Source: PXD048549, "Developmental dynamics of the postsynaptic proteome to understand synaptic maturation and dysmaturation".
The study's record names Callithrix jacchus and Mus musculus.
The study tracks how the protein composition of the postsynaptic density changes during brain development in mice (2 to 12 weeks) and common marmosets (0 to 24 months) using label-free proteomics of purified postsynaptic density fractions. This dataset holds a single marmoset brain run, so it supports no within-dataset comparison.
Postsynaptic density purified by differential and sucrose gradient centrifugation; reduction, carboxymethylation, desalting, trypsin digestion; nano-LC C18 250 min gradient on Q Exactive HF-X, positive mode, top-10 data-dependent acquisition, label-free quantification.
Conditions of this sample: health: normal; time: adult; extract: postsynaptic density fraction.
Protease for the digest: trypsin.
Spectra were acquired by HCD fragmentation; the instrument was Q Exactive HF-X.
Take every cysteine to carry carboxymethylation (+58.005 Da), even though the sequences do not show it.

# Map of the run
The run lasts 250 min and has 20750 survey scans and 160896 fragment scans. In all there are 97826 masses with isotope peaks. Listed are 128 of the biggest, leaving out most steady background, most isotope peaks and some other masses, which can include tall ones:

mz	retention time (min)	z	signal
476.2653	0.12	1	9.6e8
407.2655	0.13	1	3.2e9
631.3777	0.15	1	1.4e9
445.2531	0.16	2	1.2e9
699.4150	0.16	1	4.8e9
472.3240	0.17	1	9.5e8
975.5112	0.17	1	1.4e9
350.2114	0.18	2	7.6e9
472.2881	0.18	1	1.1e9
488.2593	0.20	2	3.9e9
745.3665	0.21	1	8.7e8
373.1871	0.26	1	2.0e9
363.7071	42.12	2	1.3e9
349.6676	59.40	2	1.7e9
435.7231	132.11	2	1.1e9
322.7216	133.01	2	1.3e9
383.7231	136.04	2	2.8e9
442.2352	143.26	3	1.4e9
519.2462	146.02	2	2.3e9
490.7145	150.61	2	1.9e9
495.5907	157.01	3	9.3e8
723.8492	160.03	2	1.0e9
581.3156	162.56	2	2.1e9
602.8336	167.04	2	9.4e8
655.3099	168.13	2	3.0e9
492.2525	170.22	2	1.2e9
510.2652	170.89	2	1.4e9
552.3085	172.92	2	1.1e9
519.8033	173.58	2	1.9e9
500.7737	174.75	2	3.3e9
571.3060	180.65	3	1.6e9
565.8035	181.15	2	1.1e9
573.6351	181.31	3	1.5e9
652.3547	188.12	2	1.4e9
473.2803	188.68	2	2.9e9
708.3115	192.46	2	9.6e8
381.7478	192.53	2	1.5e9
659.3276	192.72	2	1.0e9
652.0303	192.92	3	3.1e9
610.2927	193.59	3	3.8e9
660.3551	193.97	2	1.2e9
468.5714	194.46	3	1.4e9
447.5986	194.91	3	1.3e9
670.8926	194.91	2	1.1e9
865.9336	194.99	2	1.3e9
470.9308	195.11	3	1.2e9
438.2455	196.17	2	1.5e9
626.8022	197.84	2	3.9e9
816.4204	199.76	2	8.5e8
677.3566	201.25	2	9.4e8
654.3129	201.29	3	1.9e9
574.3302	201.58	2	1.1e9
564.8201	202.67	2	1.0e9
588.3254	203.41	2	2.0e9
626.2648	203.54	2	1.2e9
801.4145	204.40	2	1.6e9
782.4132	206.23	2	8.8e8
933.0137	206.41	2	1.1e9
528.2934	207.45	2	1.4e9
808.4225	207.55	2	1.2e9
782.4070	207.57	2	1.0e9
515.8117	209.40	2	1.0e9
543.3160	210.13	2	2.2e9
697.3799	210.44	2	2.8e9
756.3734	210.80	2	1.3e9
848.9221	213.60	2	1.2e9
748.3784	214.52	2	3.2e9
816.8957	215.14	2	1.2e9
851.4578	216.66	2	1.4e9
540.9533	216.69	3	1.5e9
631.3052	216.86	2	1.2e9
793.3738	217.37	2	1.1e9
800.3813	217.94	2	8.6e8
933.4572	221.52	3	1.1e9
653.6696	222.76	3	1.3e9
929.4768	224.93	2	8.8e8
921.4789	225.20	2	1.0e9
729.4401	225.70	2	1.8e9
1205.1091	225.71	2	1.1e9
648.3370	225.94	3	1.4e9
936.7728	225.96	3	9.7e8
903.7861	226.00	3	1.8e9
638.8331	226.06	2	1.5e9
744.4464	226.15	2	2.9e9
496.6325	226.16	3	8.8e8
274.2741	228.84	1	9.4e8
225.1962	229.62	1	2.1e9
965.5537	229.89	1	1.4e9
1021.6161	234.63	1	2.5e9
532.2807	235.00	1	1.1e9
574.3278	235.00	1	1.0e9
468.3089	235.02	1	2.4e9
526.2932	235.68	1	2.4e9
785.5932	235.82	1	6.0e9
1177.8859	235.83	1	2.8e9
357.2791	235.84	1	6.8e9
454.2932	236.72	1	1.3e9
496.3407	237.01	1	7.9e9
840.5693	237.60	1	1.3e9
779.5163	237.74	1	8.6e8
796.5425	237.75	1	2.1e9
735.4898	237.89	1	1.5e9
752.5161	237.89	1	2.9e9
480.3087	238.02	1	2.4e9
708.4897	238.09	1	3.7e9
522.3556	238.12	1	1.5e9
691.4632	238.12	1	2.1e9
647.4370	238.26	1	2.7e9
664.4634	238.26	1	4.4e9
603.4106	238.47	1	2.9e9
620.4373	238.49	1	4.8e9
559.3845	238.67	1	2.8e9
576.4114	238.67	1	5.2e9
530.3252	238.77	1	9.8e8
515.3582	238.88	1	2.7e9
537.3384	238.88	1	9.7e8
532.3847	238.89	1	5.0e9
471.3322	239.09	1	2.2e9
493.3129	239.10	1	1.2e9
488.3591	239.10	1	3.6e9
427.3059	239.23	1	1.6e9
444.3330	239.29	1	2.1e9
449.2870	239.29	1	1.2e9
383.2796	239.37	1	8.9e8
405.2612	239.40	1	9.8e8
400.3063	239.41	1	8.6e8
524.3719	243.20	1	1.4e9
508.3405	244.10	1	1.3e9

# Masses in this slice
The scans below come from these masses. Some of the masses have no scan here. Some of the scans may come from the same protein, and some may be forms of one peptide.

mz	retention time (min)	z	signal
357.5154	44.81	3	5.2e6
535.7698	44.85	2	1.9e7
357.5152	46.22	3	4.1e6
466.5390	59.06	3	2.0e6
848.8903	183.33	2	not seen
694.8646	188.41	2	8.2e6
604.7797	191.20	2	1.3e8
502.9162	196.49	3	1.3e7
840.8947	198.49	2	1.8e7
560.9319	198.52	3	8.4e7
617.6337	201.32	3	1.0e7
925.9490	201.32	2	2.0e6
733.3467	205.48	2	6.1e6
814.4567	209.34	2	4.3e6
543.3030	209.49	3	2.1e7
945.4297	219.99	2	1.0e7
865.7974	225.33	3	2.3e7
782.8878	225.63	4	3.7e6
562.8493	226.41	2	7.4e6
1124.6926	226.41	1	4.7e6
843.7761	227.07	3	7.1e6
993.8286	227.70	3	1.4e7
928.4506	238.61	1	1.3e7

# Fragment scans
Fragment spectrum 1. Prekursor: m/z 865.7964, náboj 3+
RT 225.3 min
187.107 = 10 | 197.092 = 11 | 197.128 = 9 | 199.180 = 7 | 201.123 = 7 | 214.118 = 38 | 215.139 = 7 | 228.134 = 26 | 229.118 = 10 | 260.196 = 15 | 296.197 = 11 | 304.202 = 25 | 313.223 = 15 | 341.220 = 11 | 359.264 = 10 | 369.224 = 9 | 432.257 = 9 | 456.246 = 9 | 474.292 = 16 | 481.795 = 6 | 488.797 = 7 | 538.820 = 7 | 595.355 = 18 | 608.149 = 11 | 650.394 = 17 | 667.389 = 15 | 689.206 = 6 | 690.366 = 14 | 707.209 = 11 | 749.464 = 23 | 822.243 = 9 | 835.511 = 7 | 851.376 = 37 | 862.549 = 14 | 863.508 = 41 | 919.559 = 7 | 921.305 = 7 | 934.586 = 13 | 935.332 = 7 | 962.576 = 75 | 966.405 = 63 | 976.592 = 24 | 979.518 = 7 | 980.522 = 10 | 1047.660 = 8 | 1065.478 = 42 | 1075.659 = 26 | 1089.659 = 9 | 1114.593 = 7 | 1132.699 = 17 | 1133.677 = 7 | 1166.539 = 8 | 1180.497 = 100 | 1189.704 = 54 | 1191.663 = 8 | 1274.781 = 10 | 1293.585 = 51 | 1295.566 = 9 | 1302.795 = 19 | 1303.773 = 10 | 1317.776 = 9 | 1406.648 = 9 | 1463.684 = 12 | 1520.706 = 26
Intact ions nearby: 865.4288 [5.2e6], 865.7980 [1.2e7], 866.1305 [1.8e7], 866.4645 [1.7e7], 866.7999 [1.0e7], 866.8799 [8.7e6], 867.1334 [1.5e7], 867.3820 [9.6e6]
Possible peptides:
- VNPSRLPVVIGGLLDVDCSEDVIK (confidence 99%)
From: Clathrin heavy chain (CLTC, A0A8I4A0I6)
Peak annotations: 1180.50 -> y10; 962.58 -> b9; 966.41 -> y8; 1189.70 -> b12; 1293.59 -> y11; 1065.48 -> y9; 863.51 -> b8; 214.12 -> b2; 851.38 -> y7; 228.13 -> internal-IGG; 1075.66 -> b10; 1520.71 -> y14; 1302.80 -> b13; 595.36 -> b12++; 650.39 -> internal-PSRLPV; 474.29 -> y4; 667.39 -> b6; 260.20 -> y2; 690.37 -> y6; 934.59 -> a9; 1463.68 -> y13; 296.20 -> internal-PVV; 341.22 -> internal-IGGL; 197.09 -> b2-NH3; 359.26 -> y3; 229.12 -> internal-LD; 197.13 -> internal-PV; 432.26 -> b8++; 1047.66 -> a10; 201.12 -> internal-LD-CO; 835.51 -> a8; 481.80 -> b9++

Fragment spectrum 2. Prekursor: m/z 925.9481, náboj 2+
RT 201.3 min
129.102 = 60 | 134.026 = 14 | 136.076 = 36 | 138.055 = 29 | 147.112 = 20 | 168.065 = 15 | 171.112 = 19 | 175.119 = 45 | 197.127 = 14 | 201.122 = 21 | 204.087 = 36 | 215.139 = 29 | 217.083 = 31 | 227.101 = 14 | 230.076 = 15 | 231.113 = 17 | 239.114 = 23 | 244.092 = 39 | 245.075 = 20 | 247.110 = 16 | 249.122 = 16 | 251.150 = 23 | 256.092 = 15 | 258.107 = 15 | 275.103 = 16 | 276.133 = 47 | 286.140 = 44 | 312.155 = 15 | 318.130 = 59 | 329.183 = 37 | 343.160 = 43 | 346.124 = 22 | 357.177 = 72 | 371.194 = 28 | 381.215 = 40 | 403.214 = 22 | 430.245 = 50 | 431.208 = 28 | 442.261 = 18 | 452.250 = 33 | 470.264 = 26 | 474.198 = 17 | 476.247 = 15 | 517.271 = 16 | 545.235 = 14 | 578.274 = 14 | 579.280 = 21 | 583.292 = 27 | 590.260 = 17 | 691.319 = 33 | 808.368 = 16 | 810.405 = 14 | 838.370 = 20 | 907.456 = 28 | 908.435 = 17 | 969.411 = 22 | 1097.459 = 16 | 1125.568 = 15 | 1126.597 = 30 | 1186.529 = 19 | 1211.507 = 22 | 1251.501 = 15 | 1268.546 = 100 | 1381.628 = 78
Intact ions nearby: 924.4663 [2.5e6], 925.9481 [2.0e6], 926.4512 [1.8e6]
Possible peptides:
- VADAILGNQMFTHYDR (confidence 99%)
From: Clathrin heavy chain (CLTC, A0A8I4A0I6)
Peak annotations: 1268.55 -> y10; 1381.63 -> y11; 357.18 -> b4; 175.12 -> y1; 286.14 -> b3; 329.18 -> a4; 136.08 -> immonium Y; 691.32 -> y5; 452.25 -> b5-H2O; 371.19 -> internal-ADAI; 470.26 -> b5; 969.41 -> y7; 1211.51 -> y9; 838.37 -> y6; 171.11 -> b2; 590.26 -> y4; 258.11 -> internal-ADA; 1251.50 -> y10-NH3

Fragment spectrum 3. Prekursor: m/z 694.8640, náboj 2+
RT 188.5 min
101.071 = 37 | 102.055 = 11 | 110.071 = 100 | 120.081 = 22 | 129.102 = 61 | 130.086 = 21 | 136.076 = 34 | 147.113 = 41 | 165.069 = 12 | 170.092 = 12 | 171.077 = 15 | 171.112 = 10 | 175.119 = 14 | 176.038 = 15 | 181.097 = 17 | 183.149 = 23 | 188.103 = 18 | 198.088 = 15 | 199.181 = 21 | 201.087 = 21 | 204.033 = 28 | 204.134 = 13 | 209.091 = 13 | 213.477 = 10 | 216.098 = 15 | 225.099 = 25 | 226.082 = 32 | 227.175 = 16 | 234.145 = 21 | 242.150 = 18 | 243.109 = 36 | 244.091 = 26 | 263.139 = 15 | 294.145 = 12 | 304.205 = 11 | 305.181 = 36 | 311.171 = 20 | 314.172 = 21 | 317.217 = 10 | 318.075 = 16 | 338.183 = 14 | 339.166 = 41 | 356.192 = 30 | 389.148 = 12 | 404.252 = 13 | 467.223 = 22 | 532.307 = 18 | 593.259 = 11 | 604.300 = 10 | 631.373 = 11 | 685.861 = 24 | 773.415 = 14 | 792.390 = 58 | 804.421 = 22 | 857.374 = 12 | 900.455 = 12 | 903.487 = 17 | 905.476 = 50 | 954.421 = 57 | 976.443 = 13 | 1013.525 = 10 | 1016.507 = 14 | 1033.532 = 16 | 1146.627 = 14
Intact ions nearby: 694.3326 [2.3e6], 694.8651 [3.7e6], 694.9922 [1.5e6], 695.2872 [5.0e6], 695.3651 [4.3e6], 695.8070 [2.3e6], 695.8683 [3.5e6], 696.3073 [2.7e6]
Possible peptides:
- QNLQICVQVASK (confidence 50%)
- QNLQLCVQVASK (confidence 50%)
From: Clathrin heavy chain (CLTC, A0A8I4A0I6)
Peak annotations (best match): 129.10 -> y1-H2O; 792.39 -> y7; 905.48 -> y8; 147.11 -> y1; 339.17 -> b3-NH3; 101.07 -> a1; 243.11 -> b2; 305.18 -> y3; 226.08 -> b2-NH3; 356.19 -> b3; 225.10 -> b2-H2O; 685.86 -> parent-H2O++; 467.22 -> b4-NH3; 234.15 -> y2; 130.09 -> y1-NH3; 242.15 -> internal-LQ; 532.31 -> y5; 1033.53 -> y9; 338.18 -> b3-H2O; 1146.63 -> y10; 1016.51 -> y9-NH3; 404.25 -> y4; 389.15 -> internal-CVQ; 631.37 -> y6; 171.11 -> internal-VA

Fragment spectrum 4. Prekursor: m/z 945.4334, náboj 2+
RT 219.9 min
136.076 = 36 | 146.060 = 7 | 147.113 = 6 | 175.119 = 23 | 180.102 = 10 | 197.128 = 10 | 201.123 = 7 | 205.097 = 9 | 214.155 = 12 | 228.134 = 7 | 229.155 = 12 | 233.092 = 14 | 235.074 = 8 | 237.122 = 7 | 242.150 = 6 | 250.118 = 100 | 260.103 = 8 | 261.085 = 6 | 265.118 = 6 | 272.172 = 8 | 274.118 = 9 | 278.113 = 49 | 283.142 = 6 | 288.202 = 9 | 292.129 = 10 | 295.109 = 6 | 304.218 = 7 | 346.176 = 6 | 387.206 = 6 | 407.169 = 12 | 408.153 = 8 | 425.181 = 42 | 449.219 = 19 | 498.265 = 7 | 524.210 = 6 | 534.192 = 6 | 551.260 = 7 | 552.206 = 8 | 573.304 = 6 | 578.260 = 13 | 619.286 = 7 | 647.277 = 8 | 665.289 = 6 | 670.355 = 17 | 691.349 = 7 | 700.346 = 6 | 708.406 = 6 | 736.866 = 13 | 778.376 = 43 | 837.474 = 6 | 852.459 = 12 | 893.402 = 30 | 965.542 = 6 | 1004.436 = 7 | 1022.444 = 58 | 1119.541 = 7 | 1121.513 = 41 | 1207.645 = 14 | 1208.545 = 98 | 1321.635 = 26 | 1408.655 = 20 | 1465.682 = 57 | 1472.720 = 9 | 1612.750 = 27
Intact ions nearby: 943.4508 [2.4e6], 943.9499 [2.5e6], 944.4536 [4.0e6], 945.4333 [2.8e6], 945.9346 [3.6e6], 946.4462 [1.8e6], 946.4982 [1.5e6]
Possible peptides:
- NYFGSLSVEDSLECLR (confidence 99%)
From: Clathrin heavy chain (CLTC, A0A8I4A0I6)
Peak annotations: 250.12 -> a2; 1208.55 -> y10; 1022.44 -> y8; 1465.68 -> y13; 278.11 -> b2; 778.38 -> y6; 425.18 -> b3; 1121.51 -> y9; 136.08 -> immonium Y; 893.40 -> y7; 1612.75 -> y14; 1321.64 -> y11; 175.12 -> y1; 1408.66 -> y12; 449.22 -> y3; 578.26 -> y4; 407.17 -> b3-H2O; 292.13 -> internal-FGS; 205.10 -> internal-FG; 288.20 -> y2; 274.12 -> internal-FGS-H2O; 260.10 -> b2-H2O; 408.15 -> b3-NH3; 552.21 -> b5-NH3; 691.35 -> y5; 201.12 -> internal-SL; 1004.44 -> y8-H2O; 261.09 -> b2-NH3; 665.29 -> b6-NH3

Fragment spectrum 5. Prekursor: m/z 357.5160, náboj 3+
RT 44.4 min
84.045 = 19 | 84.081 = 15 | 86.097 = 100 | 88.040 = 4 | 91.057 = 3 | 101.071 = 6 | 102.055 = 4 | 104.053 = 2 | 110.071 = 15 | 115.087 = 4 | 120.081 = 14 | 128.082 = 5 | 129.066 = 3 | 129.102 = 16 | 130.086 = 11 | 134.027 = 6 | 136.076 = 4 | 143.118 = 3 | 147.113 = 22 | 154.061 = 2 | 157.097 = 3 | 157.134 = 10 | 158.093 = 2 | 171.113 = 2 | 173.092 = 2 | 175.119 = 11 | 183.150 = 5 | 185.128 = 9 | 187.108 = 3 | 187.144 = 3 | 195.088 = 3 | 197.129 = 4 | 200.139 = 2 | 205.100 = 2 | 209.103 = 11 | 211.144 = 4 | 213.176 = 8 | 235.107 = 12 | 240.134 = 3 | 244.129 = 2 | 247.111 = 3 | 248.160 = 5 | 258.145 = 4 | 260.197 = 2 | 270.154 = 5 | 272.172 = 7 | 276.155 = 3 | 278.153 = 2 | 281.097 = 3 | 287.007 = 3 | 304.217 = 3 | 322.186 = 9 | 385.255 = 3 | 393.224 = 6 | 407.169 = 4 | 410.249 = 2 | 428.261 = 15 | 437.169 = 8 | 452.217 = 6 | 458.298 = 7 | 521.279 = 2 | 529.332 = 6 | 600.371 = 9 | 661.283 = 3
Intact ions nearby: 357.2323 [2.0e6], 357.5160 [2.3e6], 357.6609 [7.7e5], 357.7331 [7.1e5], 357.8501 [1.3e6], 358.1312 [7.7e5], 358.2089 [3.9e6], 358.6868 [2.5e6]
Possible peptides:
- AHIAQLCEK (confidence 99%)
From: Clathrin heavy chain (CLTC, A0A8I4A0I6)
Peak annotations: 86.10 -> immonium L/I; 147.11 -> y1; 84.05 -> immonium E-H2O; 129.10 -> y1-H2O; 84.08 -> immonium K-NH3; 110.07 -> immonium H; 130.09 -> y1-NH3; 209.10 -> b2; 157.13 -> internal-IA-CO; 185.13 -> internal-IA; 322.19 -> b3; 437.17 -> y3; 101.07 -> immonium Q; 393.22 -> b4; 258.15 -> y2-H2O; 102.06 -> immonium E; 276.16 -> y2; 661.28 -> y5-NH3; 521.28 -> b5

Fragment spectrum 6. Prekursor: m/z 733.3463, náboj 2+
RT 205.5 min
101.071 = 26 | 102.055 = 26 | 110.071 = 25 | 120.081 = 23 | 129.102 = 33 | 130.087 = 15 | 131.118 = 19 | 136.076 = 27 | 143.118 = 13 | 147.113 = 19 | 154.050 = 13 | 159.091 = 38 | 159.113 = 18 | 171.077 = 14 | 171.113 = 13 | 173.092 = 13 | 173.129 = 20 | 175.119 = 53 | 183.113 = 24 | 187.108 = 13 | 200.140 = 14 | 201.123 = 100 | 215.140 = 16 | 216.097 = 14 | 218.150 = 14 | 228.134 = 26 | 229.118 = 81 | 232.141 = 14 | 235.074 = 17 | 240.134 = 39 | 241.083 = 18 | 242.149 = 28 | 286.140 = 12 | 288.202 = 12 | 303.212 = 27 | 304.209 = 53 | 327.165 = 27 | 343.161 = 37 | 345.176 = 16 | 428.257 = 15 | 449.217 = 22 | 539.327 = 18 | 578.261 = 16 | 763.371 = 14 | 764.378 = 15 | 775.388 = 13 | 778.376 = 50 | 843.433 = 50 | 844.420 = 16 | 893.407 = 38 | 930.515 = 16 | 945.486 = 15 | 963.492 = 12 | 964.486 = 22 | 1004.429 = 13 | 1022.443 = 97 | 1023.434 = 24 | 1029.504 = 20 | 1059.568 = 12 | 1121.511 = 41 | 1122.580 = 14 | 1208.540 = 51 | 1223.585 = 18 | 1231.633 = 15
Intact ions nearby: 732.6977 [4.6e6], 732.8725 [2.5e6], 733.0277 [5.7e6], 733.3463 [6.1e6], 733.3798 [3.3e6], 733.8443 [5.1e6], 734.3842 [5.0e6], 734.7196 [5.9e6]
Compared with scan 4, this peptide measures about 424.17 Da lighter. Recurring here: that scan's y2, y3, y4, y6, y7, y8, y9 and y10.
Possible peptides:
- GSLSVEDSLECLR (confidence 99%)
From: Clathrin heavy chain (CLTC, A0A8I4A0I6)
Peak annotations: 1022.44 -> y8; 175.12 -> y1; 1208.54 -> y10; 778.38 -> y6; 1121.51 -> y9; 240.13 -> b3-H2O; 893.41 -> y7; 327.17 -> b4-H2O; 102.06 -> immonium E; 449.22 -> y3; 578.26 -> y4; 345.18 -> b4; 1004.43 -> y8-H2O; 288.20 -> y2

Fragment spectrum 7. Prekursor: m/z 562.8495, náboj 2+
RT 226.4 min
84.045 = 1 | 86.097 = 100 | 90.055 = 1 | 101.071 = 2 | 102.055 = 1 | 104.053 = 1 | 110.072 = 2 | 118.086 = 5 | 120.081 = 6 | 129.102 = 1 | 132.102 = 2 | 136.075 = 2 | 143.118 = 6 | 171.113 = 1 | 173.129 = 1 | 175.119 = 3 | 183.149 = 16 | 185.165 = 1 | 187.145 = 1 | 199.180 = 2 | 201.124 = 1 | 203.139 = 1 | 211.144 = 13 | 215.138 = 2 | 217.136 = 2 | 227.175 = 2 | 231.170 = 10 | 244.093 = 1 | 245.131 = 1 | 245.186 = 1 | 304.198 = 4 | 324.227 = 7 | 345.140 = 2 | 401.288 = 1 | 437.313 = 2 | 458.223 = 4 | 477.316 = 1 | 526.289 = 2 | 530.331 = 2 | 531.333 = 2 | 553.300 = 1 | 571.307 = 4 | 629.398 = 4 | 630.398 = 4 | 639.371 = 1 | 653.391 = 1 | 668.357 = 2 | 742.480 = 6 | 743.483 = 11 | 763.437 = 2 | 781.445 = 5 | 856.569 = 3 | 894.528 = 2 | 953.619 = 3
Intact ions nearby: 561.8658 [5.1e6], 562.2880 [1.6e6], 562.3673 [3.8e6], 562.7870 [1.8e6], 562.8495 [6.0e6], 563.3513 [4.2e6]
Possible peptides:
- LTDQLPLIIV (confidence 99%)
From: Clathrin heavy chain (CLTC, A0A8I4A0I6)
Peak annotations: 86.10 -> immonium L/I; 183.15 -> internal-LP-CO; 211.14 -> internal-LP; 231.17 -> y2; 324.23 -> internal-LPL; 118.09 -> y1; 781.45 -> b7; 571.31 -> b5; 458.22 -> b4; 227.18 -> internal-LI; 215.14 -> b2; 668.36 -> b6; 199.18 -> internal-LI-CO; 101.07 -> immonium Q; 437.31 -> internal-LPLI; 763.44 -> b7-H2O; 345.14 -> internal-TDQ; 894.53 -> b8; 244.09 -> internal-DQ; 553.30 -> b5-H2O; 84.05 -> immonium Q-NH3; 187.15 -> a2

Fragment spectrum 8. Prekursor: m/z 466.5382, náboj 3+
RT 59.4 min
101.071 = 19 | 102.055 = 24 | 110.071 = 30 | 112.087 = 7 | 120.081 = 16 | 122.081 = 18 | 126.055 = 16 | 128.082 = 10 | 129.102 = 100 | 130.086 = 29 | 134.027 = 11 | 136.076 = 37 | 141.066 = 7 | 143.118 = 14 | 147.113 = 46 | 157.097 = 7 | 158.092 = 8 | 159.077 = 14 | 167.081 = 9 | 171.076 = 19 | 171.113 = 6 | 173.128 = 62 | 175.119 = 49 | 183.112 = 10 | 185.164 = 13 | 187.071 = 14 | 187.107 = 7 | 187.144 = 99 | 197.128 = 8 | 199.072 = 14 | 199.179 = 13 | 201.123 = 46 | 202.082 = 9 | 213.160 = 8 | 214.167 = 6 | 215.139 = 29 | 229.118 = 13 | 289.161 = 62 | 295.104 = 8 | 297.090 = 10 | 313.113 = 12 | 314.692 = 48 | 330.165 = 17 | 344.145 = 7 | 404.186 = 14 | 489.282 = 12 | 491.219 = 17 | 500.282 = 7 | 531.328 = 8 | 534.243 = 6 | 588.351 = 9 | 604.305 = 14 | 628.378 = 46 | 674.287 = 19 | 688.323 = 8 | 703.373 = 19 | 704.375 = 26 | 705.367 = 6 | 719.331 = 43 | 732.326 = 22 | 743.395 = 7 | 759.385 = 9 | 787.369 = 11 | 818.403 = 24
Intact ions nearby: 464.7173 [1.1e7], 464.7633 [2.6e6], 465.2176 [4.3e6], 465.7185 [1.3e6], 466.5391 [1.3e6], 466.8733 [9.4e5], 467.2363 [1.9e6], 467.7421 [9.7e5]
Possible peptides:
- ESNCYDPERVK (confidence 99%)
From: Clathrin heavy chain (CLTC, A0A8I4A0I6)
Peak annotations: 129.10 -> y1-H2O; 314.69 -> y5++; 628.38 -> y5; 147.11 -> y1; 136.08 -> immonium Y; 130.09 -> y1-NH3; 102.06 -> a1; 199.07 -> b2-H2O; 313.11 -> b3-H2O; 531.33 -> y4; 743.40 -> y6; 112.09 -> immonium R-NH3; 534.24 -> y8++

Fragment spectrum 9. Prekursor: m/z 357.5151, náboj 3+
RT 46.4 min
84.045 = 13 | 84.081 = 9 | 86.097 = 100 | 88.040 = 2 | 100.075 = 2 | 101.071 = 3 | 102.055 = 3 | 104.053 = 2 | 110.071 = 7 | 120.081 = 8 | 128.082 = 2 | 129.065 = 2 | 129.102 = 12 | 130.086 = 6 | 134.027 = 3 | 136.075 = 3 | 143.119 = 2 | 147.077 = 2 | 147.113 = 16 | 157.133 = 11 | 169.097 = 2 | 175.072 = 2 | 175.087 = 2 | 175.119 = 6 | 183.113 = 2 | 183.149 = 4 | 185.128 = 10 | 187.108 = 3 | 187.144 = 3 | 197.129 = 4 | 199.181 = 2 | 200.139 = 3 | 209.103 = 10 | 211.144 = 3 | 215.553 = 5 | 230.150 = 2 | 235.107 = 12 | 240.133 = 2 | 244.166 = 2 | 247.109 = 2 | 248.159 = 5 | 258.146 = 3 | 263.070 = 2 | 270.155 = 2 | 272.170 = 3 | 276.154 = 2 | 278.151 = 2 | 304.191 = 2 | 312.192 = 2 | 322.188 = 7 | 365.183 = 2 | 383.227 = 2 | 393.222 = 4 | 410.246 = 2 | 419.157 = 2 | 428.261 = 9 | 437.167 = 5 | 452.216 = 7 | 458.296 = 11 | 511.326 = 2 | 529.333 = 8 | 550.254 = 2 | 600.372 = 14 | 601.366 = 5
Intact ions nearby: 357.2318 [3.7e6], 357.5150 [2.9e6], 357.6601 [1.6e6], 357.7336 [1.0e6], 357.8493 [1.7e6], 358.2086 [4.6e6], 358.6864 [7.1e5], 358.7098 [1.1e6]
Same precursor as scan 5, but 2 min later. Recurring here: that scan's b2, b3, b4, y1, y2 and y3.
Possible peptides:
- AHIAQLCEK (confidence 99%)
From: Clathrin heavy chain (CLTC, A0A8I4A0I6)
Peak annotations: 86.10 -> immonium L/I; 147.11 -> y1; 84.05 -> immonium E-H2O; 129.10 -> y1-H2O; 157.13 -> internal-IA-CO; 185.13 -> internal-IA; 209.10 -> b2; 84.08 -> immonium K-NH3; 322.19 -> b3; 110.07 -> immonium H; 130.09 -> y1-NH3; 437.17 -> y3; 393.22 -> b4; 101.07 -> immonium Q; 258.15 -> y2-H2O; 102.06 -> immonium E; 419.16 -> y3-H2O; 276.15 -> y2; 550.25 -> y4

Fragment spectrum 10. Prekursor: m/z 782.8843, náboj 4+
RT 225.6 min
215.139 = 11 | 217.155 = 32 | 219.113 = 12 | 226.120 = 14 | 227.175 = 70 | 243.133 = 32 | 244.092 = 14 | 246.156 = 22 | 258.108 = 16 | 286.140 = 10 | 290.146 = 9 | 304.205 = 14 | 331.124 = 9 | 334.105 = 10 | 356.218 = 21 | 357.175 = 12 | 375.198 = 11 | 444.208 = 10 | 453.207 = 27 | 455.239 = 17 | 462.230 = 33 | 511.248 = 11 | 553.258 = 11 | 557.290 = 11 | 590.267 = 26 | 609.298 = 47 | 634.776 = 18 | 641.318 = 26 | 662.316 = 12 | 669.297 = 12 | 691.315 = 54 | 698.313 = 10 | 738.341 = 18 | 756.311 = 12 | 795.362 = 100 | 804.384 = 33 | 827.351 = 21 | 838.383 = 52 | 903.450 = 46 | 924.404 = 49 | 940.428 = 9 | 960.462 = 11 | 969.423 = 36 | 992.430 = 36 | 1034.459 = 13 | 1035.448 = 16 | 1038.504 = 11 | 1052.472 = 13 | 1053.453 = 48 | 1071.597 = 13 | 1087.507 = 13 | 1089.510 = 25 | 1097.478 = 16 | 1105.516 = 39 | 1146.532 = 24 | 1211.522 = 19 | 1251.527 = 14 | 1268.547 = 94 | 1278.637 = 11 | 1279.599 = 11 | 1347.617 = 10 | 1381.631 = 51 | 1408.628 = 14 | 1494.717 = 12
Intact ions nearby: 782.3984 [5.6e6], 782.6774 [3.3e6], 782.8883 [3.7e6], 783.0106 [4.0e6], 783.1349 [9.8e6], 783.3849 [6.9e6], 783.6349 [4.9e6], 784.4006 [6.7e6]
Relative to scan 2, the neutral mass is about 1277.63 Da heavier. The peaks in common include that scan's y4, y5, y6, y7, y9, y10 and y11.
Possible peptides:
- LLEMNLMHAPQVADAILGNQMFTHYDR (confidence 99%)
From: Clathrin heavy chain (CLTC, A0A8I4A0I6)
Peak annotations: 1268.55 -> y10; 227.18 -> b2; 691.32 -> y5; 838.38 -> y6; 1381.63 -> y11; 969.42 -> y7; 453.21 -> y3; 590.27 -> y4; 356.22 -> b3; 1211.52 -> y9; 634.78 -> y10++; 1097.48 -> y8; 258.11 -> internal-ADA; 1251.53 -> y10-NH3; 357.18 -> internal-VADA; 1494.72 -> y12; 1038.50 -> y18++; 511.25 -> internal-PQVAD; 1278.64 -> b11; 286.14 -> internal-VAD; 290.15 -> y2

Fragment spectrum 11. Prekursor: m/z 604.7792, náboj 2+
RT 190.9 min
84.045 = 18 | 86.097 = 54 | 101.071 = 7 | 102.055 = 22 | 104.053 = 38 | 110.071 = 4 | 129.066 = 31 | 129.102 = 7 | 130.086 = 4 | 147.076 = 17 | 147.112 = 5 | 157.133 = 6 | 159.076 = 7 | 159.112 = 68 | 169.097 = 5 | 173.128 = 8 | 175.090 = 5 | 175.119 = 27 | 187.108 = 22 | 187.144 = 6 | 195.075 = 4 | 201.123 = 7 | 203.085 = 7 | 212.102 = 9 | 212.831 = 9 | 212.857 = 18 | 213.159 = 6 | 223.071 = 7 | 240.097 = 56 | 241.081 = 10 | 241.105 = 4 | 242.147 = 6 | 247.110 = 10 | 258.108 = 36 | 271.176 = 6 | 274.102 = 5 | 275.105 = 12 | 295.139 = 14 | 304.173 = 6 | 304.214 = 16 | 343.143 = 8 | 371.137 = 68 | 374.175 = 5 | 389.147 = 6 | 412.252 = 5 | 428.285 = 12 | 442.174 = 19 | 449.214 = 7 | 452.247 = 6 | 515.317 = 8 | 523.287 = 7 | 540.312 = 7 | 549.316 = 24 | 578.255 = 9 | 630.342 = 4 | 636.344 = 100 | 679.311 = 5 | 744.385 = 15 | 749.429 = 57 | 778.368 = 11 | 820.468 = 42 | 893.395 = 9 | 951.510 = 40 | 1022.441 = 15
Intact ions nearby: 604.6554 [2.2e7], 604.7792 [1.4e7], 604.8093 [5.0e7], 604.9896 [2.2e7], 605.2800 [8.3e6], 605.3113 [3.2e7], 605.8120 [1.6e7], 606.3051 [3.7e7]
Against scan 6, this peptide measures about 257.13 Da lighter. The peaks in common include that scan's y1, y3, y4, y6, y7 and y8.
Possible peptides:
- SVEDSLECLR (confidence 85%)
- something else (confidence 15%)
From: Clathrin heavy chain (CLTC, A0A8I4A0I6)
Peak annotations: 159.11 -> a2; 86.10 -> immonium L/I; 175.12 -> y1; 102.06 -> immonium E; 187.11 -> b2; 84.05 -> immonium E-H2O; 1022.44 -> y8; 778.37 -> y6; 578.26 -> y4; 893.40 -> y7; 449.21 -> y3; 271.18 -> y2-NH3; 169.10 -> b2-H2O

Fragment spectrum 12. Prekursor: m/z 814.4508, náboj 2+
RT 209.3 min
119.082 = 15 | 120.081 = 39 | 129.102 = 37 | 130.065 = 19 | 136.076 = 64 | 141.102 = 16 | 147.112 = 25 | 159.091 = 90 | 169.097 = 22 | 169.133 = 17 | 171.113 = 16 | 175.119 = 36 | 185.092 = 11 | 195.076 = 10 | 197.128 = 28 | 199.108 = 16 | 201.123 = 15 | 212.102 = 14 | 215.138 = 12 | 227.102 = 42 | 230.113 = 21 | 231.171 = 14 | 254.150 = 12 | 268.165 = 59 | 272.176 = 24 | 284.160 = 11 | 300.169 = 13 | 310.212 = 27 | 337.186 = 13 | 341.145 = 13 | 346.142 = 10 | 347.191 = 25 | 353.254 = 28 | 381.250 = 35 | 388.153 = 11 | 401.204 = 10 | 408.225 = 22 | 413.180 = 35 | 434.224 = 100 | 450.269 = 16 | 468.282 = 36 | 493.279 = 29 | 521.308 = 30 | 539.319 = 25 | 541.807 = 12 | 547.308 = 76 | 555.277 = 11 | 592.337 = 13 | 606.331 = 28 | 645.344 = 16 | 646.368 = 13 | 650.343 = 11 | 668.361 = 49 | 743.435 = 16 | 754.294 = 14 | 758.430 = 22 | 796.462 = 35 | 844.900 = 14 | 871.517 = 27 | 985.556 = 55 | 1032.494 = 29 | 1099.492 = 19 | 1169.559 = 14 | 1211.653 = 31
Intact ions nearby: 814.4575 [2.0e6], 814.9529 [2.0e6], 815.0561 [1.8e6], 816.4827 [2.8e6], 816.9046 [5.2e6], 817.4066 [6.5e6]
Possible peptides:
- AVVHTHLLNPEWLV (confidence 99%)
From: Clathrin heavy chain (CLTC, A0A8I4A0I6)
Peak annotations: 159.09 -> immonium W; 985.56 -> b9; 413.18 -> internal-PEW; 1211.65 -> b11; 493.28 -> b9++; 606.33 -> b11++; 871.52 -> b8; 758.43 -> b7; 645.34 -> b6; 171.11 -> b2; 231.17 -> y2; 341.15 -> internal-NPE; 541.81 -> b10++

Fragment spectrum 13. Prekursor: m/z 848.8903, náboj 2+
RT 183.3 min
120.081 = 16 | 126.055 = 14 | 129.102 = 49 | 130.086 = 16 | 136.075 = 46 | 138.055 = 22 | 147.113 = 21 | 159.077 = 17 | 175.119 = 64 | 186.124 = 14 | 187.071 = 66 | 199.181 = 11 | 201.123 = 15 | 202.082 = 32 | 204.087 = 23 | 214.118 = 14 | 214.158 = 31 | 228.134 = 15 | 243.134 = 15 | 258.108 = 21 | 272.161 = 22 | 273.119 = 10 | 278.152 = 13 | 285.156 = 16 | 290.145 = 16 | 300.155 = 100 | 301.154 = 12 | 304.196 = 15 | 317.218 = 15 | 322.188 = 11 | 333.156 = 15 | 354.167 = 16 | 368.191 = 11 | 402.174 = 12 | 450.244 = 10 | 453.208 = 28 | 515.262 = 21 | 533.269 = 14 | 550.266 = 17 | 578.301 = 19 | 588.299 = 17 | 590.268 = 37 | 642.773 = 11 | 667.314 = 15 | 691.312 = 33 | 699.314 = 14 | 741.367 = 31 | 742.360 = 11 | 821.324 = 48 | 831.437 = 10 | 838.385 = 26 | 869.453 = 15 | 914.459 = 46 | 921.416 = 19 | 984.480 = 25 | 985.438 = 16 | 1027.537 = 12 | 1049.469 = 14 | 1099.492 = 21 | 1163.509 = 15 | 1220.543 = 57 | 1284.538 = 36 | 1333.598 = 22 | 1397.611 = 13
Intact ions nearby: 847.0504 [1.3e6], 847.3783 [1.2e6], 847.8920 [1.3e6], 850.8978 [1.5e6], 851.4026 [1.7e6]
Compared with scan 2, this peptide measures about 154.12 Da lighter. The peaks in common include scan 2's y1, y4, y5 and y6.
Possible peptides:
- DAILGNQM(ox)FTHYDR (confidence 99%)
From: Clathrin heavy chain (CLTC, A0A8I4A0I6)
Peak annotations: 300.16 -> b3; 187.07 -> b2; 175.12 -> y1; 1220.54 -> y10-CH4SO; 136.08 -> immonium Y; 590.27 -> y4; 1284.54 -> y10; 691.31 -> y5; 453.21 -> y3; 838.39 -> y6; 272.16 -> a3; 921.42 -> y7-CH4SO; 159.08 -> a2; 285.16 -> internal-LGN; 290.15 -> y2; 120.08 -> immonium F; 667.31 -> y11-CH4SO++; 699.31 -> y11++; 1397.61 -> y11; 402.17 -> internal-THY; 642.77 -> y10++; 273.12 -> y2-NH3

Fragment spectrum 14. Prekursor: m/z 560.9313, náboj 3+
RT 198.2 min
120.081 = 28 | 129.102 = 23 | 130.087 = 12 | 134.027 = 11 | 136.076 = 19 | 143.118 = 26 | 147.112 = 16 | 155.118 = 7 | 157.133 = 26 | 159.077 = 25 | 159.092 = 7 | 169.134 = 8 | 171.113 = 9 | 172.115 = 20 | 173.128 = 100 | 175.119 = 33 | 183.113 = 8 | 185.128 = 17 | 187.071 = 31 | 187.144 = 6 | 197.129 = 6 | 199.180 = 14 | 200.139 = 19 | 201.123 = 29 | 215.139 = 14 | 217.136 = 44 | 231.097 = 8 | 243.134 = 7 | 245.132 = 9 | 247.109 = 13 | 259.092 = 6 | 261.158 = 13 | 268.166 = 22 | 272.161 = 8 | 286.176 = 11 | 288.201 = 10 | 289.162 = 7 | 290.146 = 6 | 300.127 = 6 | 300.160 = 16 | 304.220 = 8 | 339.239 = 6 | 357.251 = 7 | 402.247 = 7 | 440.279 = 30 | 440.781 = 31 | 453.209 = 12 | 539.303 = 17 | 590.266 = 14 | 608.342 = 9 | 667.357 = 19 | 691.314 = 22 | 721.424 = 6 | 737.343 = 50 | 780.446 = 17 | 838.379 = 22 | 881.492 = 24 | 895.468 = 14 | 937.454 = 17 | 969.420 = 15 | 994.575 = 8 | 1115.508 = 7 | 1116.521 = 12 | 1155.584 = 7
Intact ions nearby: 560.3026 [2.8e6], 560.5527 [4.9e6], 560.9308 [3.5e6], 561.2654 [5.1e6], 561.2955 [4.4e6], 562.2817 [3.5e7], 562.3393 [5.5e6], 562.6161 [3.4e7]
Against scan 13, the neutral mass is about 15.99 Da lighter. The peaks in common include scan 13's b2, y1, y2, y3, y4, y5 and y6.
Possible peptides:
- DAILGNQMFTHYDR (confidence 99%)
From: Clathrin heavy chain (CLTC, A0A8I4A0I6)
Peak annotations: 175.12 -> y1; 187.07 -> b2; 120.08 -> immonium F; 159.08 -> a2; 838.38 -> y6; 691.31 -> y5; 136.08 -> immonium Y; 969.42 -> y7; 590.27 -> y4; 453.21 -> y3; 272.16 -> a3; 290.15 -> y2; 300.13 -> internal-GNQ

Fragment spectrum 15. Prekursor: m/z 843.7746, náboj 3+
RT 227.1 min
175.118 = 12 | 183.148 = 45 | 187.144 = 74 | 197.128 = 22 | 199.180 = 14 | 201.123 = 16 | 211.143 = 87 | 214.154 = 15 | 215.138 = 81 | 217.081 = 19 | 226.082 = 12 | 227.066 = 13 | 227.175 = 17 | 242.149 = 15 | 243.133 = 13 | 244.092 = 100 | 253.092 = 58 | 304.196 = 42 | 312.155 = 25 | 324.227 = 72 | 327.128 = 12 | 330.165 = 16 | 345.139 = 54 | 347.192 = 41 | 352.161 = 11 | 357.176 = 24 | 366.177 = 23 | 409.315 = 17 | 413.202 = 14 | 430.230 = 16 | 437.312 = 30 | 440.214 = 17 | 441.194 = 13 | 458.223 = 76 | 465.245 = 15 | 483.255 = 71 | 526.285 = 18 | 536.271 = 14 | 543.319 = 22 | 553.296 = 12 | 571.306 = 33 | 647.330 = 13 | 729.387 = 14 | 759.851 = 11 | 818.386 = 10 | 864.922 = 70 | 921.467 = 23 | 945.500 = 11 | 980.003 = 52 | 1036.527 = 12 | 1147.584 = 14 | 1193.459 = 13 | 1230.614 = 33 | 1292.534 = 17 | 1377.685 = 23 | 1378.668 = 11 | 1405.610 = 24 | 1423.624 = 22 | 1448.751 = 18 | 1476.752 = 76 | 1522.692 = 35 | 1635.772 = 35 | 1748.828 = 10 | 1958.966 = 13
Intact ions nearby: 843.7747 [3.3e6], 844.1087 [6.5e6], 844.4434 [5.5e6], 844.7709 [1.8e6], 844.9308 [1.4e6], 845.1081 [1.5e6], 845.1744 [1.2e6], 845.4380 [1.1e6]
Compared with scan 7, the neutral mass is about 1404.62 Da heavier. The peaks in common include scan 7's b2, b4 and b5. Moved by the same mass: scan 7's y1 to 1522.69 (y12 here), y2 to 1635.77 (y13 here).
Possible peptides:
- LTDQLPLIIVCDRFDFVHDLV (confidence 99%)
From: Clathrin heavy chain (CLTC, A0A8I4A0I6)
Peak annotations: 215.14 -> b2; 458.22 -> b4; 187.14 -> a2; 324.23 -> internal-LPL; 483.26 -> y4; 345.14 -> internal-TDQ; 980.00 -> y16++; 1635.77 -> y13; 1522.69 -> y12; 571.31 -> b5; 437.31 -> internal-LPLI; 312.16 -> b3-H2O; 357.18 -> internal-DQL; 1405.61 -> y11-H2O; 366.18 -> internal-HDL; 1423.62 -> y11; 197.13 -> b2-H2O; 440.21 -> b4-H2O; 330.17 -> b3; 430.23 -> a4; 465.25 -> y4-H2O; 1147.58 -> y9; 729.39 -> y6; 441.19 -> b4-NH3; 327.13 -> internal-TDQ-H2O; 553.30 -> b5-H2O; 352.16 -> internal-VHD; 818.39 -> y13++

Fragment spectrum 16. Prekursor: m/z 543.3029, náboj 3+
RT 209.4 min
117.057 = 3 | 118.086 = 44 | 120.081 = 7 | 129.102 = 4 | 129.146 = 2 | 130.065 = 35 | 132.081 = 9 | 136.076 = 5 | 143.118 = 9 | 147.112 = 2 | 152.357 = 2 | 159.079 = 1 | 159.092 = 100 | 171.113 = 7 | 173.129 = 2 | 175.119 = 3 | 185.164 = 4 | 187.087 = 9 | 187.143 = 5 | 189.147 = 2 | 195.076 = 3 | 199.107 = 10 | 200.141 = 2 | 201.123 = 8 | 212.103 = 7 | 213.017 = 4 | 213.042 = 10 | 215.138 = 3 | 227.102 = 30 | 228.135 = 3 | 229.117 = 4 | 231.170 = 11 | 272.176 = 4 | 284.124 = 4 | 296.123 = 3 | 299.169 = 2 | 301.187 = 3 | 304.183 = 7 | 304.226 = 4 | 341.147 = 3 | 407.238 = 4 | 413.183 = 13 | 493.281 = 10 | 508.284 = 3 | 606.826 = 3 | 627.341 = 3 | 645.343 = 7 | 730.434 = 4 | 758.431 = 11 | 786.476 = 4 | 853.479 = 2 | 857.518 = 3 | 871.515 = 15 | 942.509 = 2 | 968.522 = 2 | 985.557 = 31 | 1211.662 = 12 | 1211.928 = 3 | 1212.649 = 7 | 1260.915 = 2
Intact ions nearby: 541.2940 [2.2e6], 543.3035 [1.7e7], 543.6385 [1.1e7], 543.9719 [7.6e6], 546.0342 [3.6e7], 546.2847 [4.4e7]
Same neutral mass as scan 12, in a different charge state and at about the same time. Shared peaks include scan 12's b2, b6, b7, b8, b9, b9++, b11 and y2.
Possible peptides:
- AVVHTHLLNPEWLV (confidence 99%)
From: Clathrin heavy chain (CLTC, A0A8I4A0I6)
Peak annotations: 159.09 -> immonium W; 118.09 -> y1; 985.56 -> b9; 227.10 -> internal-PE; 871.52 -> b8; 413.18 -> internal-PEW; 1211.66 -> b11; 758.43 -> b7; 231.17 -> y2; 199.11 -> internal-PE-CO; 493.28 -> b9++; 143.12 -> a2; 645.34 -> b6; 212.10 -> internal-NP; 171.11 -> b2; 730.43 -> a7; 407.24 -> b4; 508.28 -> b5; 228.14 -> internal-LN; 627.34 -> b6-H2O; 341.15 -> internal-NPE; 968.52 -> b9-NH3; 200.14 -> internal-LN-CO

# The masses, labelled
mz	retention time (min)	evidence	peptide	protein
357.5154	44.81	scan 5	AHIAQLCEK	CLTC
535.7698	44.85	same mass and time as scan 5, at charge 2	AHIAQLCEK	CLTC
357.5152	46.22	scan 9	AHIAQLCEK	CLTC
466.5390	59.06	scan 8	ESNCYDPERVK	CLTC
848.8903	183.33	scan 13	DAILGNQM(ox)FTHYDR	CLTC
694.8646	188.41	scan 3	QNLQICVQVASK (I or L uncertain)	CLTC
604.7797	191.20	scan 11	SVEDSLECLR	CLTC
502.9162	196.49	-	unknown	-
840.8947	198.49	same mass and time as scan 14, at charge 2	DAILGNQMFTHYDR	CLTC
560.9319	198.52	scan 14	DAILGNQMFTHYDR	CLTC
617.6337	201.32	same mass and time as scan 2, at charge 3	VADAILGNQMFTHYDR	CLTC
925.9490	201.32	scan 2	VADAILGNQMFTHYDR	CLTC
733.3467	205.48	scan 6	GSLSVEDSLECLR	CLTC
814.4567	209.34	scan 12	AVVHTHLLNPEWLV	CLTC
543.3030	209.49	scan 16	AVVHTHLLNPEWLV	CLTC
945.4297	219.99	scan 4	NYFGSLSVEDSLECLR	CLTC
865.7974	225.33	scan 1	VNPSRLPVVIGGLLDVDCSEDVIK	CLTC
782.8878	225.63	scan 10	LLEMNLMHAPQVADAILGNQMFTHYDR	CLTC
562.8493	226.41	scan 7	LTDQLPLIIV	CLTC
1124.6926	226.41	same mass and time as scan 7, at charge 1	LTDQLPLIIV	CLTC
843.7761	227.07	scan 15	LTDQLPLIIVCDRFDFVHDLV	CLTC
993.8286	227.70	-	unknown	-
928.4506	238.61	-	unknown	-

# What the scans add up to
- Scans 1, 2, 3, 4, 5, 6, 7, 8, 9, 10, 11, 12, 13, 14, 15 and 16: 13 peptides of Clathrin heavy chain (CLTC, A0A8I4A0I6). These scans cover residues 584-619, 639-668, 677-688, 750-760, 772-792 and 811-834 of its 1686 residues.